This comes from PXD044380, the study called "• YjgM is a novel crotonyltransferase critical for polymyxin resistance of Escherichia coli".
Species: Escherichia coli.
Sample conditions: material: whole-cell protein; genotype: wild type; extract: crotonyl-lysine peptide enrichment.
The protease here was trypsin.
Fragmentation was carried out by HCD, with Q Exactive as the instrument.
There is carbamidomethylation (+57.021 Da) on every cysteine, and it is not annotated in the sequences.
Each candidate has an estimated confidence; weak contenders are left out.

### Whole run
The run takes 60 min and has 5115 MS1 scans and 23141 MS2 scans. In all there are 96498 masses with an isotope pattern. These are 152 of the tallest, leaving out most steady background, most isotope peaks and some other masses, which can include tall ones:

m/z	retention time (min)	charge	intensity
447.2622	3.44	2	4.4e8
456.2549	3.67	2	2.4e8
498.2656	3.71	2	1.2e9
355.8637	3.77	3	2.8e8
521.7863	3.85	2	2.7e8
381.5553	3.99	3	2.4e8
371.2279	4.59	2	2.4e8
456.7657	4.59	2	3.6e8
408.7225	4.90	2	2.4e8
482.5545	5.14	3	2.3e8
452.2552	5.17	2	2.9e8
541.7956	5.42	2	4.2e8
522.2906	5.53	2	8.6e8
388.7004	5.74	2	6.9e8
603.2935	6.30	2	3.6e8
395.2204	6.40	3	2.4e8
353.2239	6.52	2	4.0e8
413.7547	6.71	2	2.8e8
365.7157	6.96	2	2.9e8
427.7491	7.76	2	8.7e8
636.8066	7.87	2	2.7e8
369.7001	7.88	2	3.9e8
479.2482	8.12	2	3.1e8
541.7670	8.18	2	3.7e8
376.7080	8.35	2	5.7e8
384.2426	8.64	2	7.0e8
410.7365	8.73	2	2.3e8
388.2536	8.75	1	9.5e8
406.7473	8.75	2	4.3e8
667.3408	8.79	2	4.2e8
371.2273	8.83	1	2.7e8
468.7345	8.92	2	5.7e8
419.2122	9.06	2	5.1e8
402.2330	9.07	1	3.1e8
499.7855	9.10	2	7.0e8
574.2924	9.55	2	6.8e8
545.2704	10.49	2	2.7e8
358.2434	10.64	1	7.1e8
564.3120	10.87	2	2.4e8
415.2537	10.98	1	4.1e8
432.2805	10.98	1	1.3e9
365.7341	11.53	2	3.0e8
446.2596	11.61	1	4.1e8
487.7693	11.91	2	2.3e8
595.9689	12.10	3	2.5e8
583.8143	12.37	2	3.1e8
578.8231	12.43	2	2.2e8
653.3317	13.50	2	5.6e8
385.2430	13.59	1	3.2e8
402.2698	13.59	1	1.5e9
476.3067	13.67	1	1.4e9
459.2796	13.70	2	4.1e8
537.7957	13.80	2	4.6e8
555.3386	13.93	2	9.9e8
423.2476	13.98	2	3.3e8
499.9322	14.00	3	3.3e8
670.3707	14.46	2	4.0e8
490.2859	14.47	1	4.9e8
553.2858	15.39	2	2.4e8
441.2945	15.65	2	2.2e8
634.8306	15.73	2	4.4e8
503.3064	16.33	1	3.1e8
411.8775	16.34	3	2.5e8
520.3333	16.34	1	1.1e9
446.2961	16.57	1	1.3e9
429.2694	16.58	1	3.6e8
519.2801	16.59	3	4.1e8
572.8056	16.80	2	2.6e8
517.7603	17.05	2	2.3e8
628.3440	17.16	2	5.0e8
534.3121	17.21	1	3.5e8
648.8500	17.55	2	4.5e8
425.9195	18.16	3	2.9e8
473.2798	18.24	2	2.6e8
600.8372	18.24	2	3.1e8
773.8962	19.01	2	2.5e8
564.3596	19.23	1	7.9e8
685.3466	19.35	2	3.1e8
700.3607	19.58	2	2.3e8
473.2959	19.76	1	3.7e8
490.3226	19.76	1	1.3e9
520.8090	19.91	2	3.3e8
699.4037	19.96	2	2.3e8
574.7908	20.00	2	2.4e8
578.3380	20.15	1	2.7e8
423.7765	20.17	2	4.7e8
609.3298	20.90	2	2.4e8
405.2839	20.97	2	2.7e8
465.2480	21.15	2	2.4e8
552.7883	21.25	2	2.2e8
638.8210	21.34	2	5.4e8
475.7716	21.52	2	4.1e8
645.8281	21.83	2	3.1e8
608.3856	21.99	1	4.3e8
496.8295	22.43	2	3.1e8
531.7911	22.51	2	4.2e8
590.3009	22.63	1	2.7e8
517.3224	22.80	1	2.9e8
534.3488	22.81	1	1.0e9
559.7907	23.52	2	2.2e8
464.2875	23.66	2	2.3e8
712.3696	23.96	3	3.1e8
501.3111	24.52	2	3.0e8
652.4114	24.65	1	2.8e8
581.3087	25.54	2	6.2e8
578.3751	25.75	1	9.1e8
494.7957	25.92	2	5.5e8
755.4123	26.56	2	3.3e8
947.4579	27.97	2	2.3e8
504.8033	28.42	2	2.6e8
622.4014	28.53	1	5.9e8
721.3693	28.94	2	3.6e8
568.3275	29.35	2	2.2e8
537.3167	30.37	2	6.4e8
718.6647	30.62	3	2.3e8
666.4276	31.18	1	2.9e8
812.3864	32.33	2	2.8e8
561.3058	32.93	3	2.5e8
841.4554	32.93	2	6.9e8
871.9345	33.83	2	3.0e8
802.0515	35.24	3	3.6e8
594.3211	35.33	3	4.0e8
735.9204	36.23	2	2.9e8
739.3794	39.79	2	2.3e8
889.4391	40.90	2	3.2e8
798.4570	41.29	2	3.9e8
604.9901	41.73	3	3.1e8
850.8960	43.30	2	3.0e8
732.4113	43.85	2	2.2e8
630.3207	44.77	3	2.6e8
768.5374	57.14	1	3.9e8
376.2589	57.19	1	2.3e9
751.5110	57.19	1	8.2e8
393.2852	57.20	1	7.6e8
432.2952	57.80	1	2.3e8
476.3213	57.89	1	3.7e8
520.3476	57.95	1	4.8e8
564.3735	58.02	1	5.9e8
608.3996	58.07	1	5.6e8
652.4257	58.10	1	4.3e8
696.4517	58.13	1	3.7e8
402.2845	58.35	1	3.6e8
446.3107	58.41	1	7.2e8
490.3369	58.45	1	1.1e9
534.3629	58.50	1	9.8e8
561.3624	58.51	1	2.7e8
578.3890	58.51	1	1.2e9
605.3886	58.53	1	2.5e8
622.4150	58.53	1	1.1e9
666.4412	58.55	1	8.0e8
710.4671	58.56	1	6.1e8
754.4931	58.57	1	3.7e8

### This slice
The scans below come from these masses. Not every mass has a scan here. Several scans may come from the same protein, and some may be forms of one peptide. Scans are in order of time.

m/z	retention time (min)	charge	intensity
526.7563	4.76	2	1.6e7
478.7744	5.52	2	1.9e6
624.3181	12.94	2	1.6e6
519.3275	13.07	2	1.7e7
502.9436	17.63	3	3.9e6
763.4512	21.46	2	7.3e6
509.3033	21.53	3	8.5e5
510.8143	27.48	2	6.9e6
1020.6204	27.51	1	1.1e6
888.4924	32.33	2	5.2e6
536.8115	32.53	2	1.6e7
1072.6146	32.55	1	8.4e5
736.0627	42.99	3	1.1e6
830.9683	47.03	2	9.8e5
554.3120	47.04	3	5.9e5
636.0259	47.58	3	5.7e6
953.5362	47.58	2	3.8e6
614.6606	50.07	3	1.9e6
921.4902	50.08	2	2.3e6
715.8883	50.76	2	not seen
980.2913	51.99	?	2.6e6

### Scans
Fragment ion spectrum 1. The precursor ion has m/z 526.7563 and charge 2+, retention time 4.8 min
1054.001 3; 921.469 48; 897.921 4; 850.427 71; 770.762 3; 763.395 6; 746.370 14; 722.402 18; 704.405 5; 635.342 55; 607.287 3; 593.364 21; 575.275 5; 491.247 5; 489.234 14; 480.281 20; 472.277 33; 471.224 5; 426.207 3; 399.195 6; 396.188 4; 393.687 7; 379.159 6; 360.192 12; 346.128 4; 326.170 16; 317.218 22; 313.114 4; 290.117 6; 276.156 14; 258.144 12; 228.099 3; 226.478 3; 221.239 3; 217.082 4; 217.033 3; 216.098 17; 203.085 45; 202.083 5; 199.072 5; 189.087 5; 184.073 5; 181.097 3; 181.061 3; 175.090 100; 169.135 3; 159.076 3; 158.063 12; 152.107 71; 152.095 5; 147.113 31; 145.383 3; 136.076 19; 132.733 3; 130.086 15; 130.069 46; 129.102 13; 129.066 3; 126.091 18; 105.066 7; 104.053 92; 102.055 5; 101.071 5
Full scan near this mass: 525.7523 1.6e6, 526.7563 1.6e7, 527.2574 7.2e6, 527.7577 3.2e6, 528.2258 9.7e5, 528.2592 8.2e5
Possible peptides:
  MAVDDFNLK (prob. 25%)
Marked peaks: 104.053 = imm. M; 129.102 = y1-H2O; 130.086 = y1-NH3; 147.113 = y1; 175.090 = a2; 203.085 = b2; 850.427 = y7; 921.469 = y8

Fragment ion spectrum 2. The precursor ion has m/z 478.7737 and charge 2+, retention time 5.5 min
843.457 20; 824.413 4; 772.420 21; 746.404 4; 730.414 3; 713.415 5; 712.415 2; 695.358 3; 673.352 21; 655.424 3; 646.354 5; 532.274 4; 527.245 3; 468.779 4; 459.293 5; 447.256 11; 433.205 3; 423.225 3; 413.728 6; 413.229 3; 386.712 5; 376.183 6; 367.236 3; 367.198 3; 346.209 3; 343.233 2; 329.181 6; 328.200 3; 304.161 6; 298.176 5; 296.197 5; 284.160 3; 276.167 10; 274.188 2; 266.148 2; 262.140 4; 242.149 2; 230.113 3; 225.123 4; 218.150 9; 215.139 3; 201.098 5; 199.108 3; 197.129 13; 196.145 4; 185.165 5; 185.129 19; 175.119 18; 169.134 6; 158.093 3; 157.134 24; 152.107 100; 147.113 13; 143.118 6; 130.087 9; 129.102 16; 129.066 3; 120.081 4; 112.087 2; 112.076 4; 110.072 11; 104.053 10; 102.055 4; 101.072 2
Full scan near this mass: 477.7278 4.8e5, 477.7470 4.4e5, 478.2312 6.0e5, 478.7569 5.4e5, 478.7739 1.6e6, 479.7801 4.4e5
Possible peptides:
  IAVK[+68.0262]TNDK (prob. 90%)
From: Transcription termination/antitermination protein NusA (nusA, P0AFF8)
Marked peaks: 129.102 = y1-H2O; 130.087 = y1-NH3; 147.113 = y1; 157.134 = a2; 185.129 = b2; 230.113 = y4-H2O++; 262.140 = y2; 367.236 = AVK[+68.0262] internal; 376.183 = y3; 386.712 = y6++; 413.229 = y7-H2O++; 527.245 = K[+68.0262]TND internal; 673.352 = y5; 772.420 = y6; 843.457 = y7

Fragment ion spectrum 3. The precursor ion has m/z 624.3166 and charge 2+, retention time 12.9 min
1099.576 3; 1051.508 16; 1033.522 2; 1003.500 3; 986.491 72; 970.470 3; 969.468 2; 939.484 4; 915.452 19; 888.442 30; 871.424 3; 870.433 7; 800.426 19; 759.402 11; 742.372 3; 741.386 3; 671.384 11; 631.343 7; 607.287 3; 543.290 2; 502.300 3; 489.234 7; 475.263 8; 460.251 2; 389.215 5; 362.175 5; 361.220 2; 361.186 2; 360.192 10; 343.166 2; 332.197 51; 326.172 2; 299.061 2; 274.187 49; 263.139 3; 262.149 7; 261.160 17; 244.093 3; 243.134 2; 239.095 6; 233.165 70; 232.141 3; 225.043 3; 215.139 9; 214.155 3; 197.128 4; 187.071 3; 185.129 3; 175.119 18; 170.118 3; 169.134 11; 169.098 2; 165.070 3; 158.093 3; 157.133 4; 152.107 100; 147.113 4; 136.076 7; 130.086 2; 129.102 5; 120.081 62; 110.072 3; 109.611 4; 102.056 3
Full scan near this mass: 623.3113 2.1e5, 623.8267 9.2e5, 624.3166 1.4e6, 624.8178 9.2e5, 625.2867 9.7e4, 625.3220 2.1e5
Possible peptides:
  K[+68.0262]YEQEIDVR (prob. 99%)
From: Transcription termination/antitermination protein NusA (nusA, P0AFF8)
Marked peaks: 102.056 = imm. E; 136.076 = imm. Y; 158.093 = y1-NH3; 169.134 = a1; 175.119 = y1; 274.187 = y2; 332.197 = a2; 343.166 = b2-NH3; 360.192 = b2; 389.215 = y3; 489.234 = b3; 502.300 = y4; 631.343 = y5; 741.386 = y6-H2O; 742.372 = y6-NH3; 759.402 = y6; 870.433 = y7-H2O; 871.424 = y7-NH3; 888.442 = y7; 1051.508 = y8

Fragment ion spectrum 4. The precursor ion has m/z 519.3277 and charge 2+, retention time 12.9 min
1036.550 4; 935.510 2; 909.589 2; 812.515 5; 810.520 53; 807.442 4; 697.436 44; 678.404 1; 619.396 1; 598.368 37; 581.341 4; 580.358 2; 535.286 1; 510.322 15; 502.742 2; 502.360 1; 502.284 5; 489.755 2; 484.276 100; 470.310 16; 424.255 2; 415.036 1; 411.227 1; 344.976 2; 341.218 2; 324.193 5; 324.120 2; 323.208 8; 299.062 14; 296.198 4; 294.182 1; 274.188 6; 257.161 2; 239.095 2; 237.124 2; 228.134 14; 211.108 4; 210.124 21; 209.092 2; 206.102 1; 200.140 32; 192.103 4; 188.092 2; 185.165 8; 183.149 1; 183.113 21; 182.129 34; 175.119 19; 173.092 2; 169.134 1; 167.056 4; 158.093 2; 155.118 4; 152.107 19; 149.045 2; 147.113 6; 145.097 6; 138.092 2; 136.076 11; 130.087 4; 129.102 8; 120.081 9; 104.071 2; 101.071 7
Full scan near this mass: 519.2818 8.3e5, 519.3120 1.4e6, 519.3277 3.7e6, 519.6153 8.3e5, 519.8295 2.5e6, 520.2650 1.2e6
Possible peptides:
  QVIVQK[+68.0262]VR (prob. 99%)
From: Transcription termination/antitermination protein NusA (nusA, P0AFF8)
Marked peaks: 101.071 = a1; 158.093 = y1-NH3; 175.119 = y1; 200.140 = a2; 210.124 = b2-H2O; 211.108 = b2-NH3; 228.134 = b2; 257.161 = y2-NH3; 274.188 = y2; 296.198 = K[+68.0262]V internal; 323.208 = b3-H2O; 324.193 = b3-NH3; 341.218 = b3; 424.255 = VQK[+68.0262] internal; 470.310 = y3; 510.322 = prec-H2O++; 580.358 = y4-H2O; 581.341 = y4-NH3; 598.368 = y4; 697.436 = y5; 810.520 = y6; 909.589 = y7

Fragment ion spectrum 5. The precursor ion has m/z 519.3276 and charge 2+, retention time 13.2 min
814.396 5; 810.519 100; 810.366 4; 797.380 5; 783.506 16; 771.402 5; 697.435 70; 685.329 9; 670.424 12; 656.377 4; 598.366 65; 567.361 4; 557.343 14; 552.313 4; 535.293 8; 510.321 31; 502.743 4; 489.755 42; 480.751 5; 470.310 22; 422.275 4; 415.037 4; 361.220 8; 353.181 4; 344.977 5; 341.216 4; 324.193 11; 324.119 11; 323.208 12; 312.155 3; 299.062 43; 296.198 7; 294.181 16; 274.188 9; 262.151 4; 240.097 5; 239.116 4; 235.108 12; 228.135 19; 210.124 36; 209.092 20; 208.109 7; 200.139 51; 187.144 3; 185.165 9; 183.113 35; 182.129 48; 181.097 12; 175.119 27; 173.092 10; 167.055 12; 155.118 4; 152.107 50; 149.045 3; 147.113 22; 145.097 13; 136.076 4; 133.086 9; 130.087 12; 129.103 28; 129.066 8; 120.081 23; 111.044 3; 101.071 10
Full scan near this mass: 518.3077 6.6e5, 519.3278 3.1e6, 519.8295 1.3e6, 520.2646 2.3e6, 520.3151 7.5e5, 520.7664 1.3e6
Same precursor as scan 4 and at about the same time. Shared peaks include that scan's b2, b3, y1, y2, y3, y4, y5 and y6.
Possible peptides:
  QVIVQK[+68.0262]VR (prob. 99%)
From: Transcription termination/antitermination protein NusA (nusA, P0AFF8)
Marked peaks: 101.071 = a1; 175.119 = y1; 200.139 = a2; 210.124 = b2-H2O; 228.135 = b2; 274.188 = y2; 296.198 = K[+68.0262]V internal; 323.208 = b3-H2O; 324.193 = b3-NH3; 341.216 = b3; 422.275 = b4-H2O; 470.310 = y3; 510.321 = prec-H2O++; 598.366 = y4; 697.435 = y5; 810.519 = y6

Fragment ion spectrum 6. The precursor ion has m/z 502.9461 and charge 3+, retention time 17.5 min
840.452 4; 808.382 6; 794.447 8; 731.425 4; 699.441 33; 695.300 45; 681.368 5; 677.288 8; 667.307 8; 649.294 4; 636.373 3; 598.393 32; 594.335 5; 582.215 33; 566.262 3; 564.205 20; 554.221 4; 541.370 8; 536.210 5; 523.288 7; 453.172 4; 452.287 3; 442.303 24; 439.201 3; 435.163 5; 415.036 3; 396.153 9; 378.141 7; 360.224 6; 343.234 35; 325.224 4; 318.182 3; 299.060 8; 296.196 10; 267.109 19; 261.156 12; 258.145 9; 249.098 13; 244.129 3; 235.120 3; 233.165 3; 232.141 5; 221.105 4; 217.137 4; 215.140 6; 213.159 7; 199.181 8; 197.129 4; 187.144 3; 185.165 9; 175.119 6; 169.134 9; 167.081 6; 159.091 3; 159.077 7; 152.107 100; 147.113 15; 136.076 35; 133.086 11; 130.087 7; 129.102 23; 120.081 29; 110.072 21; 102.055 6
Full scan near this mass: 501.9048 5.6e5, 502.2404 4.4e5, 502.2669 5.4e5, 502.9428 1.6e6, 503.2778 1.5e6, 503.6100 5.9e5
Possible peptides:
  EHEGEIITGVVK[+68.0262]K (prob. 99%)
From: Transcription termination/antitermination protein NusA (nusA, P0AFF8)
Marked peaks: 102.055 = a1; 110.072 = imm. H; 129.102 = y1-H2O; 130.087 = y1-NH3; 147.113 = y1; 159.077 = TG internal; 187.144 = IT-CO internal; 197.129 = IT-H2O internal; 215.140 = IT internal; 249.098 = b2-H2O; 258.145 = TGV internal; 267.109 = b2; 296.196 = VK[+68.0262] internal; 325.224 = y2-H2O; 343.234 = y2; 378.141 = b3-H2O; 396.153 = b3; 435.163 = b4-H2O; 442.303 = y3; 452.287 = GVVK[+68.0262] internal; 453.172 = b4; 541.370 = y4; 554.221 = a5; 564.205 = b5-H2O; 582.215 = b5; 598.393 = y5; 667.307 = a6; 677.288 = b6-H2O; 695.300 = b6; 699.441 = y6; 808.382 = b7

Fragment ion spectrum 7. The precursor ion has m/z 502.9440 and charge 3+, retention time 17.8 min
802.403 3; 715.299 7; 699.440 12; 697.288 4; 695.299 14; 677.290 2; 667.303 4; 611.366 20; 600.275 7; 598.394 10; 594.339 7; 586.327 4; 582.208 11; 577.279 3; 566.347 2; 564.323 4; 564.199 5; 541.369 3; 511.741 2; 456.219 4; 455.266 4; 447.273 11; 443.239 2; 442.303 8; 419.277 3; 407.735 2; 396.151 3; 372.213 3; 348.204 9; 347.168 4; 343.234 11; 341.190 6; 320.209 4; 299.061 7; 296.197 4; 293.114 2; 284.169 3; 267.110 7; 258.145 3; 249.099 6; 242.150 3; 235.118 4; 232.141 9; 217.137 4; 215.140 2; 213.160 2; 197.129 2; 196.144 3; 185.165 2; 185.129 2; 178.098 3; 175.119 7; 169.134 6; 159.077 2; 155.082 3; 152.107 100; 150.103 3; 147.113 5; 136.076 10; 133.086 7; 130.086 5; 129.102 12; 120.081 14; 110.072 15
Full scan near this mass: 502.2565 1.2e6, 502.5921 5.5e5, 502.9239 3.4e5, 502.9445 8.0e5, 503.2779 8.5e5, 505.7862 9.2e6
The same precursor as scan 6 and at about the same time. The peaks in common include scan 6's b3, b6, y1, y2, y3, y4, y5 and y6.
Possible peptides:
  EHEGEIITGVVK[+68.0262]K (prob. 99%)
From: Transcription termination/antitermination protein NusA (nusA, P0AFF8)
Marked peaks: 110.072 = imm. H; 129.102 = y1-H2O; 130.086 = y1-NH3; 147.113 = y1; 249.099 = b2-H2O; 258.145 = TGV internal; 267.110 = b2; 343.234 = y2; 396.151 = b3; 442.303 = y3; 541.369 = y4; 564.199 = b5-H2O; 598.394 = y5; 667.303 = a6; 677.290 = b6-H2O; 695.299 = b6; 699.440 = y6

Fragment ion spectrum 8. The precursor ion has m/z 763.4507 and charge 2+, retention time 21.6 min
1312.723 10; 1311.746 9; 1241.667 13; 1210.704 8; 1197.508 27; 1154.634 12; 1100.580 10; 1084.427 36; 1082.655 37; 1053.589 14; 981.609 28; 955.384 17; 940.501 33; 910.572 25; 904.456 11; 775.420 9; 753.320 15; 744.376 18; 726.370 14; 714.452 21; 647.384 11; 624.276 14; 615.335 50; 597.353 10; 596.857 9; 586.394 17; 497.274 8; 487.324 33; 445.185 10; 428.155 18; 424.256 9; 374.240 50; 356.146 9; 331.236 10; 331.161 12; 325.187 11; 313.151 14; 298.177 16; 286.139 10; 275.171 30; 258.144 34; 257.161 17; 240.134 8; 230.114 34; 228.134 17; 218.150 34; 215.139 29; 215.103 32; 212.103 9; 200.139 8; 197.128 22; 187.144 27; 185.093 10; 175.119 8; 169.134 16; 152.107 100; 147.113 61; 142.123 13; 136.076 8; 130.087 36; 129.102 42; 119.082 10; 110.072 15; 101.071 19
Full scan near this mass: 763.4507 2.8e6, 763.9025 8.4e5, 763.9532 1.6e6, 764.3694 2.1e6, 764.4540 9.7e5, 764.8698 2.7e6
Possible peptides:
  ITTQTAK[+68.0262]QVIVQK (prob. 99%)
From: Transcription termination/antitermination protein NusA (nusA, P0AFF8)
Marked peaks: 101.071 = imm. Q; 129.102 = y1-H2O; 130.087 = y1-NH3; 147.113 = y1; 187.144 = a2; 197.128 = b2-H2O; 200.139 = QV-CO internal; 212.103 = TQ-H2O internal; 215.139 = b2; 228.134 = QV internal; 230.114 = TQ internal; 257.161 = y2-H2O; 258.144 = y2-NH3; 275.171 = y2; 298.177 = b3-H2O; 313.151 = TTQ-H2O internal; 325.187 = K[+68.0262]Q internal; 331.161 = TTQ internal; 374.240 = y3; 424.256 = K[+68.0262]QV internal; 487.324 = y4; 497.274 = QTAK[+68.0262] internal; 586.394 = y5; 596.857 = y10-H2O++; 597.353 = y10-NH3++; 647.384 = y11-H2O++; 714.452 = y6; 910.572 = y7; 940.501 = b8; 981.609 = y8; 1082.655 = y9

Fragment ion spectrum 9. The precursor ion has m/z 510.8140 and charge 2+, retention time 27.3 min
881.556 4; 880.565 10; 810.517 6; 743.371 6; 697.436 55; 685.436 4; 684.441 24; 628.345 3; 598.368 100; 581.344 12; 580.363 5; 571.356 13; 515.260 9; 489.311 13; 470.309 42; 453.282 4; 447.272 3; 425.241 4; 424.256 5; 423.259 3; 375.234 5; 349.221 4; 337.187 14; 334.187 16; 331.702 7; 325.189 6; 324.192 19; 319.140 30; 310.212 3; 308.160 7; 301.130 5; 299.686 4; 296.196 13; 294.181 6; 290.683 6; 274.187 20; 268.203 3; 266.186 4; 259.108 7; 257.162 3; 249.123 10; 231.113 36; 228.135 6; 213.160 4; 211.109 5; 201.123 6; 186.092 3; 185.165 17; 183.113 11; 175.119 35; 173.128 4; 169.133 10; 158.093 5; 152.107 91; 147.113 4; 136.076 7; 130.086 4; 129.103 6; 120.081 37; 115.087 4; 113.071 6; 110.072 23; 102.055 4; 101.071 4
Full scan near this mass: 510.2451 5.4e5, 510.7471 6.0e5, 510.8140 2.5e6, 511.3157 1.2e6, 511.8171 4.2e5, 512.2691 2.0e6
Relative to scan 5, this peptide measures about 17.03 Da lighter. Recurring here: that scan's y1, y2, y3, y4, y5 and y6. Moved by the same mass: scan 5's b2 to 211.109, b3 to 324.192.
Possible peptides:
  [-17.0265]-QVIVQK[+68.0262]VR (prob. 99%)
From: Transcription termination/antitermination protein NusA (nusA, P0AFF8)
Marked peaks: 101.071 = imm. Q; 158.093 = y1-NH3; 175.119 = y1; 183.113 = a2; 185.165 = VI-CO internal; 211.109 = b2; 213.160 = VI internal; 228.135 = VQ internal; 257.162 = y2-NH3; 274.187 = y2; 296.196 = a3; 299.686 = y4++; 324.192 = b3; 325.189 = QK[+68.0262] internal; 349.221 = y5++; 423.259 = b4; 424.256 = VQK[+68.0262] internal; 453.282 = y3-NH3; 470.309 = y3; 581.344 = y4-NH3; 598.368 = y4; 697.436 = y5; 810.517 = y6

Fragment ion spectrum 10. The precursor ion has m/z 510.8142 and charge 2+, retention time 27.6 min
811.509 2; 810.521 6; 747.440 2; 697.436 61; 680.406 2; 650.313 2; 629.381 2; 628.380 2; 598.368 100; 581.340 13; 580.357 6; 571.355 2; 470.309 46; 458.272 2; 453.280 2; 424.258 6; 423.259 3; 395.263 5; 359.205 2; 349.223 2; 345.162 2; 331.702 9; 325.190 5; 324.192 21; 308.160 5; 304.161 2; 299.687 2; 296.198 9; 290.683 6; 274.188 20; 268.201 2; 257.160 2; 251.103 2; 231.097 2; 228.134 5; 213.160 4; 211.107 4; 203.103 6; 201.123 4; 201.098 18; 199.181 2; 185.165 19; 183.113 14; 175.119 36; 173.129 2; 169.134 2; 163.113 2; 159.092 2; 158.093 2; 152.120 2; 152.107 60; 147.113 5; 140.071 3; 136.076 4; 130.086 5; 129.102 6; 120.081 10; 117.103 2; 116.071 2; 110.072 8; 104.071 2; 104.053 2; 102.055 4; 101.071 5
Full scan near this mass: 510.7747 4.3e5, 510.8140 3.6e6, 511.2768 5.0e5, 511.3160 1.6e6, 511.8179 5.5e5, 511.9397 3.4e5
The same precursor as scan 9 and at about the same time. Shared peaks include scan 9's y1, y2, y3, y4, y4++, y5, y5++ and y6.
Possible peptides:
  [-17.0265]-QVIVQK[+68.0262]VR (prob. 99%)
From: Transcription termination/antitermination protein NusA (nusA, P0AFF8)
Marked peaks: 101.071 = imm. Q; 158.093 = y1-NH3; 175.119 = y1; 183.113 = a2; 185.165 = VI-CO internal; 211.107 = b2; 213.160 = VI internal; 228.134 = VQ internal; 257.160 = y2-NH3; 274.188 = y2; 296.198 = a3; 299.687 = y4++; 324.192 = b3; 325.190 = QK[+68.0262] internal; 349.223 = y5++; 395.263 = a4; 423.259 = b4; 424.258 = VQK[+68.0262] internal; 453.280 = y3-NH3; 470.309 = y3; 580.357 = y4-H2O; 581.340 = y4-NH3; 598.368 = y4; 680.406 = y5-NH3; 697.436 = y5; 747.440 = b6; 810.521 = y6

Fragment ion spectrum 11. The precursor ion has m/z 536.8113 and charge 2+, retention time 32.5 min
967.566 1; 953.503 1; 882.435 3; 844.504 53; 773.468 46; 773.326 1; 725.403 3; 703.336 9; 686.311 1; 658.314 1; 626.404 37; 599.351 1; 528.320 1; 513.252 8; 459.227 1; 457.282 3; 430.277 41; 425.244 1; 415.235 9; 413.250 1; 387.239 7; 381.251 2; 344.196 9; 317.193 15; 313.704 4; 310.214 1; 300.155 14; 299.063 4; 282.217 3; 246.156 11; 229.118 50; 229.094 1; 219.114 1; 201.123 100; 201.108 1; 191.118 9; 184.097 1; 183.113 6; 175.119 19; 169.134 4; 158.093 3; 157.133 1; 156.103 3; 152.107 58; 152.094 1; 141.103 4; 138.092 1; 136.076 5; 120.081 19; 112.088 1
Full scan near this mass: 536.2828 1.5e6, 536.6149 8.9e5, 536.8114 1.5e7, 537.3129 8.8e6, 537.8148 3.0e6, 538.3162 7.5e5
Possible peptides:
  DLAFK[+68.0262]LAAR (prob. 99%)
From: Transcription termination/antitermination protein NusA (nusA, P0AFF8)
Marked peaks: 112.088 = imm. R-NH3; 120.081 = imm. F; 158.093 = y1-NH3; 175.119 = y1; 191.118 = AF-CO internal; 201.123 = a2; 219.114 = AF internal; 229.118 = b2; 246.156 = y2; 282.217 = K[+68.0262]L-CO internal; 300.155 = b3; 310.214 = K[+68.0262]L internal; 313.704 = y5++; 317.193 = y3; 344.196 = FK[+68.0262] internal; 381.251 = K[+68.0262]LA internal; 387.239 = y6++; 413.250 = y4-NH3; 415.235 = AFK[+68.0262] internal; 430.277 = y4; 457.282 = FK[+68.0262]L internal; 528.320 = LAFK[+68.0262] internal; 626.404 = y5; 773.468 = y6; 844.504 = y7

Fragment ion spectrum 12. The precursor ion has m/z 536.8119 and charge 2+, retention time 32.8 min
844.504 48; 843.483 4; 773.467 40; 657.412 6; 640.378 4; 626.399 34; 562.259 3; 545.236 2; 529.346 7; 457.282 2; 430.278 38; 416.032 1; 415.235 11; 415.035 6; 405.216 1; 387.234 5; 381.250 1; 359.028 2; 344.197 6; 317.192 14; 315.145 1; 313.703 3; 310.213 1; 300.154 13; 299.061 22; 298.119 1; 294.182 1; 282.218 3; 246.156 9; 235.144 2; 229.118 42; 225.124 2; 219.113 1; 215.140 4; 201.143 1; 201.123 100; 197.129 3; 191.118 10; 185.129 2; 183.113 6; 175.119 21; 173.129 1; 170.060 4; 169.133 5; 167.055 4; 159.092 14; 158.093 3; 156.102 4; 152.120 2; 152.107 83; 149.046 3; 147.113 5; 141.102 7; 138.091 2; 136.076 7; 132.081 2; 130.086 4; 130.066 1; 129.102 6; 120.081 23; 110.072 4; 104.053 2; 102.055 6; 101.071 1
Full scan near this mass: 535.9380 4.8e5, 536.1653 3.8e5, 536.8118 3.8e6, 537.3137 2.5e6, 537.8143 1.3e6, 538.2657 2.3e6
Same precursor as scan 11 and at about the same time. The peaks in common include that scan's y2, y3, y4, y5, y5++, y6, y6++ and y7.
Possible peptides:
  DLAFK[+68.0262]LAAR (prob. 99%)
From: Transcription termination/antitermination protein NusA (nusA, P0AFF8)
Marked peaks: 120.081 = imm. F; 158.093 = y1-NH3; 175.119 = y1; 185.129 = LA internal; 191.118 = AF-CO internal; 201.123 = a2; 219.113 = AF internal; 229.118 = b2; 246.156 = y2; 282.218 = K[+68.0262]L-CO internal; 300.154 = b3; 310.213 = K[+68.0262]L internal; 313.703 = y5++; 317.192 = y3; 344.197 = FK[+68.0262] internal; 381.250 = K[+68.0262]LA internal; 387.234 = y6++; 415.235 = AFK[+68.0262] internal; 430.278 = y4; 457.282 = FK[+68.0262]L internal; 626.399 = y5; 773.467 = y6; 844.504 = y7

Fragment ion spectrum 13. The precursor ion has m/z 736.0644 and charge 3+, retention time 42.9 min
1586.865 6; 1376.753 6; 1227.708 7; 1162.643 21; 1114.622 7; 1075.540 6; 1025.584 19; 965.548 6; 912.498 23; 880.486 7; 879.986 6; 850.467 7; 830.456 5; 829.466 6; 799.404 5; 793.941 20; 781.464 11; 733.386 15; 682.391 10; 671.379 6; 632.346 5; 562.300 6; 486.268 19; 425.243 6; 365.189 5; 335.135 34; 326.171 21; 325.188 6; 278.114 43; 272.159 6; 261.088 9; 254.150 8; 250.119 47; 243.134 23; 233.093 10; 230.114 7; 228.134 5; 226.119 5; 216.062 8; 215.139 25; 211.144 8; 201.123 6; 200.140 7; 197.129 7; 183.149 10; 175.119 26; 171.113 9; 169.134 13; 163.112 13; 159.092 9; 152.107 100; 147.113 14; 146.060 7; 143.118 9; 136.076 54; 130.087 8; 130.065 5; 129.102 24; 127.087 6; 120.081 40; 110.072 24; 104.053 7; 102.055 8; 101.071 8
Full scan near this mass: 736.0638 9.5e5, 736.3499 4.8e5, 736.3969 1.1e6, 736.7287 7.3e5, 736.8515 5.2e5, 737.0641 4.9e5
Possible peptides:
  NYGITAPIDVHLMVK[+68.0262]PVDR (prob. 99%)
From: Ribulose-phosphate 3-epimerase (rpe, P0AG09)
Marked peaks: 104.053 = imm. M; 110.072 = imm. H; 136.076 = imm. Y; 143.118 = GI-CO internal; 169.134 = PV-CO internal; 171.113 = GI internal; 175.119 = y1; 183.149 = PI-CO internal; 197.129 = PV internal; 211.144 = PI internal; 215.139 = IT internal; 250.119 = a2; 254.150 = GIT-H2O internal; 261.088 = b2-NH3; 272.159 = GIT internal; 278.114 = b2; 326.171 = PID internal; 335.135 = b3; 425.243 = PIDV internal; 486.268 = y4; 562.300 = PIDVH internal; 682.391 = y5; 781.464 = y6; 793.941 = y13++; 829.466 = y14++; 879.986 = y15++; 880.486 = y15++ M+1; 912.498 = y7; 1025.584 = y8; 1162.643 = y9; 1586.865 = y13

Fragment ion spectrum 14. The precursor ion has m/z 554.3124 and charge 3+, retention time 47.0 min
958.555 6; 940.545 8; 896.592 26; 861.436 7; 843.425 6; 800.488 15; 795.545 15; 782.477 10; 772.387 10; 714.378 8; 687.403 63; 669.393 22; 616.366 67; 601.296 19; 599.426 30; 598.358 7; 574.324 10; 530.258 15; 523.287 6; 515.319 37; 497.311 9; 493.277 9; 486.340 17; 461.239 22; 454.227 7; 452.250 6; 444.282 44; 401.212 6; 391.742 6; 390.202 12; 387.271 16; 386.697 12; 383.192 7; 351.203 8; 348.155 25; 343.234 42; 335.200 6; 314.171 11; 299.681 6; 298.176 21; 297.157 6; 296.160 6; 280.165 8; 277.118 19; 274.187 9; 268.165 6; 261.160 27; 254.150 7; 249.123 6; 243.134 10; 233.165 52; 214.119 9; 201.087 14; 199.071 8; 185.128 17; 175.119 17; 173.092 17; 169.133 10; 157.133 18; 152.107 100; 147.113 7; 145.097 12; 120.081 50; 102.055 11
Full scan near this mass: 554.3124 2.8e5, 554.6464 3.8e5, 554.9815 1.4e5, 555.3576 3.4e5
Possible peptides:
  IFEALESALATATK[+68.0262]K (prob. 99%)
From: Transcription termination/antitermination protein NusA (nusA, P0AFF8)
Marked peaks: 102.055 = imm. E; 120.081 = imm. F; 145.097 = AT-CO internal; 147.113 = y1; 157.133 = AL-CO internal; 173.092 = AT internal; 185.128 = AL internal; 201.087 = EA internal; 233.165 = a2; 243.134 = LE internal; 249.123 = FE-CO internal; 261.160 = b2; 277.118 = FE internal; 280.165 = TK[+68.0262]-H2O internal; 296.160 = EAL-H2O internal; 298.176 = TK[+68.0262] internal; 299.681 = y5-H2O++; 314.171 = EAL internal; 335.200 = y6-H2O++; 343.234 = y2; 348.155 = FEA internal; 390.202 = b3; 391.742 = y7-H2O++; 444.282 = y3; 461.239 = b4; 497.311 = y4-H2O; 515.319 = y4; 574.324 = b5; 598.358 = y5-H2O; 616.366 = y5; 669.393 = y6-H2O; 687.403 = y6; 772.387 = b7-H2O; 782.477 = y7-H2O; 800.488 = y7; 843.425 = b8-H2O; 861.436 = b8; 940.545 = y9-H2O; 958.555 = y9

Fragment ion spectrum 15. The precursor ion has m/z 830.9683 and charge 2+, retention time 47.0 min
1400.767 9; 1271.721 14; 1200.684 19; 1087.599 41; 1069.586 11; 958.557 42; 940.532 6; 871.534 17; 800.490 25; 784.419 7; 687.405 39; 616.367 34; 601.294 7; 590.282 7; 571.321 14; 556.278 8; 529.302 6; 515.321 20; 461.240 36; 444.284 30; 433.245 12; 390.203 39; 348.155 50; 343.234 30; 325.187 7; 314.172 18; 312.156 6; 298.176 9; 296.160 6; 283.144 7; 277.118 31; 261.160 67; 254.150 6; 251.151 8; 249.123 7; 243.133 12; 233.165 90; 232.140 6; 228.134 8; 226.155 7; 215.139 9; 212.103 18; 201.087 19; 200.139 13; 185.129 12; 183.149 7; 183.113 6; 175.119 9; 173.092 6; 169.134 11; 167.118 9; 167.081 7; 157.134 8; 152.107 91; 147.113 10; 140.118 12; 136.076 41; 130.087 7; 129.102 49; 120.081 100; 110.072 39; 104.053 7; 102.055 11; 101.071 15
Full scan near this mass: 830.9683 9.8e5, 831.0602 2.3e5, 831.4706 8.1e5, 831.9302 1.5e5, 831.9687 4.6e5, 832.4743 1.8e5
The same neutral mass as scan 14, at another charge and at about the same time. The peaks in common include scan 14's y1, y2, y3, y4, y5, y6, y7 and y9.
Possible peptides:
  IFEALESALATATK[+68.0262]K (prob. 90%)
From: Transcription termination/antitermination protein NusA (nusA, P0AFF8)
Marked peaks: 102.055 = imm. E; 120.081 = imm. F; 129.102 = y1-H2O; 130.087 = y1-NH3; 147.113 = y1; 157.134 = AL-CO internal; 173.092 = AT internal; 185.129 = AL internal; 201.087 = EA internal; 215.139 = LE-CO internal; 233.165 = a2; 243.133 = LE internal; 249.123 = FE-CO internal; 261.160 = b2; 277.118 = FE internal; 296.160 = EAL-H2O internal; 298.176 = TK[+68.0262] internal; 314.172 = EAL internal; 343.234 = y2; 348.155 = FEA internal; 390.203 = b3; 433.245 = a4; 444.284 = y3; 461.240 = b4; 515.321 = y4; 616.367 = y5; 687.405 = y6; 800.490 = y7; 871.534 = y8; 958.557 = y9; 1069.586 = y10-H2O; 1087.599 = y10; 1200.684 = y11; 1271.721 = y12; 1400.767 = y13

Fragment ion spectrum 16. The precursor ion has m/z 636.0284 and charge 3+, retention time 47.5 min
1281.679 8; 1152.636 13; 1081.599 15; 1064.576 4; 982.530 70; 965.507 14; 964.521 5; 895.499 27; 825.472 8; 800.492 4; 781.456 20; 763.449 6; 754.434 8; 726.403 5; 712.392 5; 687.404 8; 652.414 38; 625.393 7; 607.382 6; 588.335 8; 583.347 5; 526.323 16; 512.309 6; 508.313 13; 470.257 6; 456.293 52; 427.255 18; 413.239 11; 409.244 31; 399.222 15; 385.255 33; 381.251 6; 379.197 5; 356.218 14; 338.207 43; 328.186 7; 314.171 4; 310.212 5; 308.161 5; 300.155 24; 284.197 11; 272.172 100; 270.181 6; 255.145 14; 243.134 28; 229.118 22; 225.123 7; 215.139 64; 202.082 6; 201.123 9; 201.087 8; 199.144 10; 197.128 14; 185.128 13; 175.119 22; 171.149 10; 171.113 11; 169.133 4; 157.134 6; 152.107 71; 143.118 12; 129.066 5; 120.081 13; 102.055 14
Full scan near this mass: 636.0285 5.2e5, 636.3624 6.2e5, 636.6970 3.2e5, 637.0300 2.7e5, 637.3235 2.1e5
Possible peptides:
  EILAVVEAVSNEK[+68.0262]ALPR (prob. 99%)
From: Transcription termination/antitermination protein NusA (nusA, P0AFF8)
Marked peaks: 102.055 = a1; 143.118 = AV-CO internal; 157.134 = LA-CO internal; 171.113 = AV internal; 171.149 = VV-CO internal; 175.119 = y1; 185.128 = LA internal; 199.144 = VV internal; 201.087 = EA internal; 201.123 = VE-CO internal; 202.082 = SN internal; 215.139 = a2; 225.123 = b2-H2O; 229.118 = VE internal; 243.134 = b2; 255.145 = y2-NH3; 270.181 = AVV internal; 272.172 = y2; 284.197 = LAV internal; 300.155 = VEA internal; 328.186 = VVE internal; 338.207 = b3-H2O; 356.218 = b3; 381.251 = K[+68.0262]AL internal; 385.255 = y3; 399.222 = AVVE internal; 409.244 = b4-H2O; 427.255 = b4; 456.293 = y4; 508.313 = b5-H2O; 526.323 = b5; 607.382 = b6-H2O; 625.393 = b6; 652.414 = y5; 754.434 = b7; 763.449 = y6-H2O; 781.456 = y6; 825.472 = b8; 895.499 = y7; 964.521 = y8-H2O; 965.507 = y8-NH3; 982.530 = y8; 1064.576 = y9-NH3; 1081.599 = y9; 1152.636 = y10; 1281.679 = y11

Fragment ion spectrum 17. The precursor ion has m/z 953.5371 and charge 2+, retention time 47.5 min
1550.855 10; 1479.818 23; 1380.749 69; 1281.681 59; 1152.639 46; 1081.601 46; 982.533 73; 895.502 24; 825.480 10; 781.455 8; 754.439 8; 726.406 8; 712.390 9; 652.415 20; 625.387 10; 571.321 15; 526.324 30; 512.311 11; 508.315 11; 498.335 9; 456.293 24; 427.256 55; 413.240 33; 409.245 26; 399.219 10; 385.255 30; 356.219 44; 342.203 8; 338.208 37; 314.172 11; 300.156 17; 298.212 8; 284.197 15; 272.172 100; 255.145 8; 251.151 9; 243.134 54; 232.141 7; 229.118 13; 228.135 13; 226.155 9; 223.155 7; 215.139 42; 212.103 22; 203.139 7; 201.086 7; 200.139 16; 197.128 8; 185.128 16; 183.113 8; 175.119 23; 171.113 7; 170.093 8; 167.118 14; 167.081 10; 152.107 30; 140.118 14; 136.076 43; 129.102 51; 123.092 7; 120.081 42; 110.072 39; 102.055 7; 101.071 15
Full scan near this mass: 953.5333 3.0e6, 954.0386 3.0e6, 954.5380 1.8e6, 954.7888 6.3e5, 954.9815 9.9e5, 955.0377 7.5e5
Same neutral mass as scan 16, in a different charge state and at about the same time. Shared peaks include that scan's y4, y5, y6, y7, y8, y9, y10 and y11.
Possible peptides:
  EILAVVEAVSNEK[+68.0262]ALPR (prob. 99%)
From: Transcription termination/antitermination protein NusA (nusA, P0AFF8)
Marked peaks: 102.055 = a1; 171.113 = AV internal; 175.119 = y1; 185.128 = LA internal; 201.086 = EA internal; 215.139 = a2; 229.118 = VE internal; 243.134 = b2; 255.145 = y2-NH3; 272.172 = y2; 284.197 = LAV internal; 298.212 = ILA internal; 300.156 = VEA internal; 338.208 = b3-H2O; 356.219 = b3; 385.255 = y3; 409.245 = b4-H2O; 427.256 = b4; 456.293 = y4; 508.315 = b5-H2O; 526.324 = b5; 625.387 = b6; 652.415 = y5; 754.439 = b7; 781.455 = y6; 825.480 = b8; 895.502 = y7; 982.533 = y8; 1081.601 = y9; 1152.639 = y10; 1281.681 = y11; 1380.749 = y12; 1479.818 = y13; 1550.855 = y14

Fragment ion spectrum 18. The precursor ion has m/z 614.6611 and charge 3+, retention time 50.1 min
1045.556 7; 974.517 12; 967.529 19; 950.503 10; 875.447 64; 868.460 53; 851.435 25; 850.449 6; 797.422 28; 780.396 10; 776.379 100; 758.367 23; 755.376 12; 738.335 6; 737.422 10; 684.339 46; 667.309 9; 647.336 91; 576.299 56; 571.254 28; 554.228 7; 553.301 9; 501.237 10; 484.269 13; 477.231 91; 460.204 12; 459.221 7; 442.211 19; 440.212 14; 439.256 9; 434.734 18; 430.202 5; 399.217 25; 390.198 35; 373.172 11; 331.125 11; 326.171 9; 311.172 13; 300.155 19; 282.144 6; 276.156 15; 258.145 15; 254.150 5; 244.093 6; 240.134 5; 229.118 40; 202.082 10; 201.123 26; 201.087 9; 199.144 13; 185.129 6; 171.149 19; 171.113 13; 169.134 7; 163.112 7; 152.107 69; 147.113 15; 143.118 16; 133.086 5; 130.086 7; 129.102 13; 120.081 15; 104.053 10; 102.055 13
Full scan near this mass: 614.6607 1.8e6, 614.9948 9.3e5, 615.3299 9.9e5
Possible peptides:
  MNK[+68.0262]EILAVVEAVSNEK (prob. 99%)
From: Transcription termination/antitermination protein NusA (nusA, P0AFF8)
Marked peaks: 102.055 = imm. E; 104.053 = imm. M; 129.102 = y1-H2O; 130.086 = y1-NH3; 143.118 = AV-CO internal; 147.113 = y1; 171.113 = AV internal; 171.149 = VV-CO internal; 185.129 = LA internal; 199.144 = VV internal; 201.087 = EA internal; 201.123 = VE-CO internal; 202.082 = SN internal; 229.118 = VE internal; 244.093 = NE internal; 258.145 = y2-H2O; 276.156 = y2; 282.144 = VEA-H2O internal; 300.155 = VEA internal; 311.172 = NK[+68.0262] internal; 326.171 = K[+68.0262]E internal; 331.125 = SNE internal; 373.172 = y3-NH3; 390.198 = y3; 399.217 = b6++; 434.734 = b7++; 439.256 = K[+68.0262]EI internal; 440.212 = NK[+68.0262]E internal; 442.211 = b3; 459.221 = y4-H2O; 460.204 = y4-NH3; 477.231 = y4; 484.269 = b8++; 553.301 = NK[+68.0262]EI internal; 554.228 = b4-NH3; 571.254 = b4; 576.299 = y5; 647.336 = y6; 667.309 = b5-NH3; 684.339 = b5; 758.367 = y7-H2O; 776.379 = y7; 780.396 = b6-NH3; 797.422 = b6; 850.449 = b7-H2O; 851.435 = b7-NH3; 868.460 = b7; 875.447 = y8; 950.503 = b8-NH3; 967.529 = b8; 974.517 = y9; 1045.556 = y10

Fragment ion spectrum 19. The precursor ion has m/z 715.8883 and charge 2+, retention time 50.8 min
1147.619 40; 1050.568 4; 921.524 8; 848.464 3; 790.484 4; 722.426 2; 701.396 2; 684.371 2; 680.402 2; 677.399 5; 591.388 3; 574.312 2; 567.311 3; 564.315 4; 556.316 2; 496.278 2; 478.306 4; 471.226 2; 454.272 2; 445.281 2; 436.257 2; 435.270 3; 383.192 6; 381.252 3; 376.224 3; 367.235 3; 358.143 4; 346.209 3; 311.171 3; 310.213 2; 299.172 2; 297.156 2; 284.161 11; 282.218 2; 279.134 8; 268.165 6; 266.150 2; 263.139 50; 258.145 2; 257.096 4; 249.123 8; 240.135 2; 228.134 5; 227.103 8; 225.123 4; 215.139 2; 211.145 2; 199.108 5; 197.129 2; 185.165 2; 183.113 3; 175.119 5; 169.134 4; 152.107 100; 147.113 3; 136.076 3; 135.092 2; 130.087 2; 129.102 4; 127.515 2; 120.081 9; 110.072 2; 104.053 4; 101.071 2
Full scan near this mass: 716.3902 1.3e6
Possible peptides:
  SK[+68.0262]PEMLIELFR (prob. 99%)
From: Transcription termination/antitermination protein NusA (nusA, P0AFF8)
Marked peaks: 104.053 = imm. M; 120.081 = imm. F; 175.119 = y1; 266.150 = b2-H2O; 284.161 = b2; 358.143 = PEM internal; 435.270 = y3; 471.226 = PEML internal; 564.315 = y4; 574.312 = y9++; 677.399 = y5; 790.484 = y6; 921.524 = y7; 1050.568 = y8; 1147.619 = y9

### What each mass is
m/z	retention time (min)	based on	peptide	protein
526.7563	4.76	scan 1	MAVDDFNLK (only a guess)	-
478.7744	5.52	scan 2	IAVK[+68.0262]TNDK	nusA
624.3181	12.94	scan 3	K[+68.0262]YEQEIDVR	nusA
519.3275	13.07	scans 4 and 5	QVIVQK[+68.0262]VR	nusA
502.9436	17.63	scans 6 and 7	EHEGEIITGVVK[+68.0262]K	nusA
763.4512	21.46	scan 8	ITTQTAK[+68.0262]QVIVQK	nusA
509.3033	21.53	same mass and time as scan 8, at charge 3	ITTQTAK[+68.0262]QVIVQK	nusA
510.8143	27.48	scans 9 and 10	[-17.0265]-QVIVQK[+68.0262]VR	nusA
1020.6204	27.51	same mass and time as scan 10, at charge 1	[-17.0265]-QVIVQK[+68.0262]VR	nusA
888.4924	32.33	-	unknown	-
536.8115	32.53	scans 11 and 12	DLAFK[+68.0262]LAAR	nusA
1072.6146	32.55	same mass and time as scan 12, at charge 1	DLAFK[+68.0262]LAAR	nusA
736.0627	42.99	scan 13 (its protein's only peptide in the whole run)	NYGITAPIDVHLMVK[+68.0262]PVDR	rpe (rests on one peptide)
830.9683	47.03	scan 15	IFEALESALATATK[+68.0262]K	nusA
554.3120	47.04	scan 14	IFEALESALATATK[+68.0262]K	nusA
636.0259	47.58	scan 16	EILAVVEAVSNEK[+68.0262]ALPR	nusA
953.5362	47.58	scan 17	EILAVVEAVSNEK[+68.0262]ALPR	nusA
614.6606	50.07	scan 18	MNK[+68.0262]EILAVVEAVSNEK	nusA
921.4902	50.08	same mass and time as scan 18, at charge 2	MNK[+68.0262]EILAVVEAVSNEK	nusA
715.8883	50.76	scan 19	SK[+68.0262]PEMLIELFR	nusA
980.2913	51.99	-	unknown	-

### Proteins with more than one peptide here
- Scans 2, 3, 4, 5, 6, 7, 8, 9, 10, 11, 12, 14, 15, 16, 17, 18 and 19: 10 peptides of Transcription termination/antitermination protein NusA (nusA, P0AFF8). These scans cover residues 1-20, 23-46, 105-119, 132-144, 200-210, 236-243 and 443-451 of its 495 residues.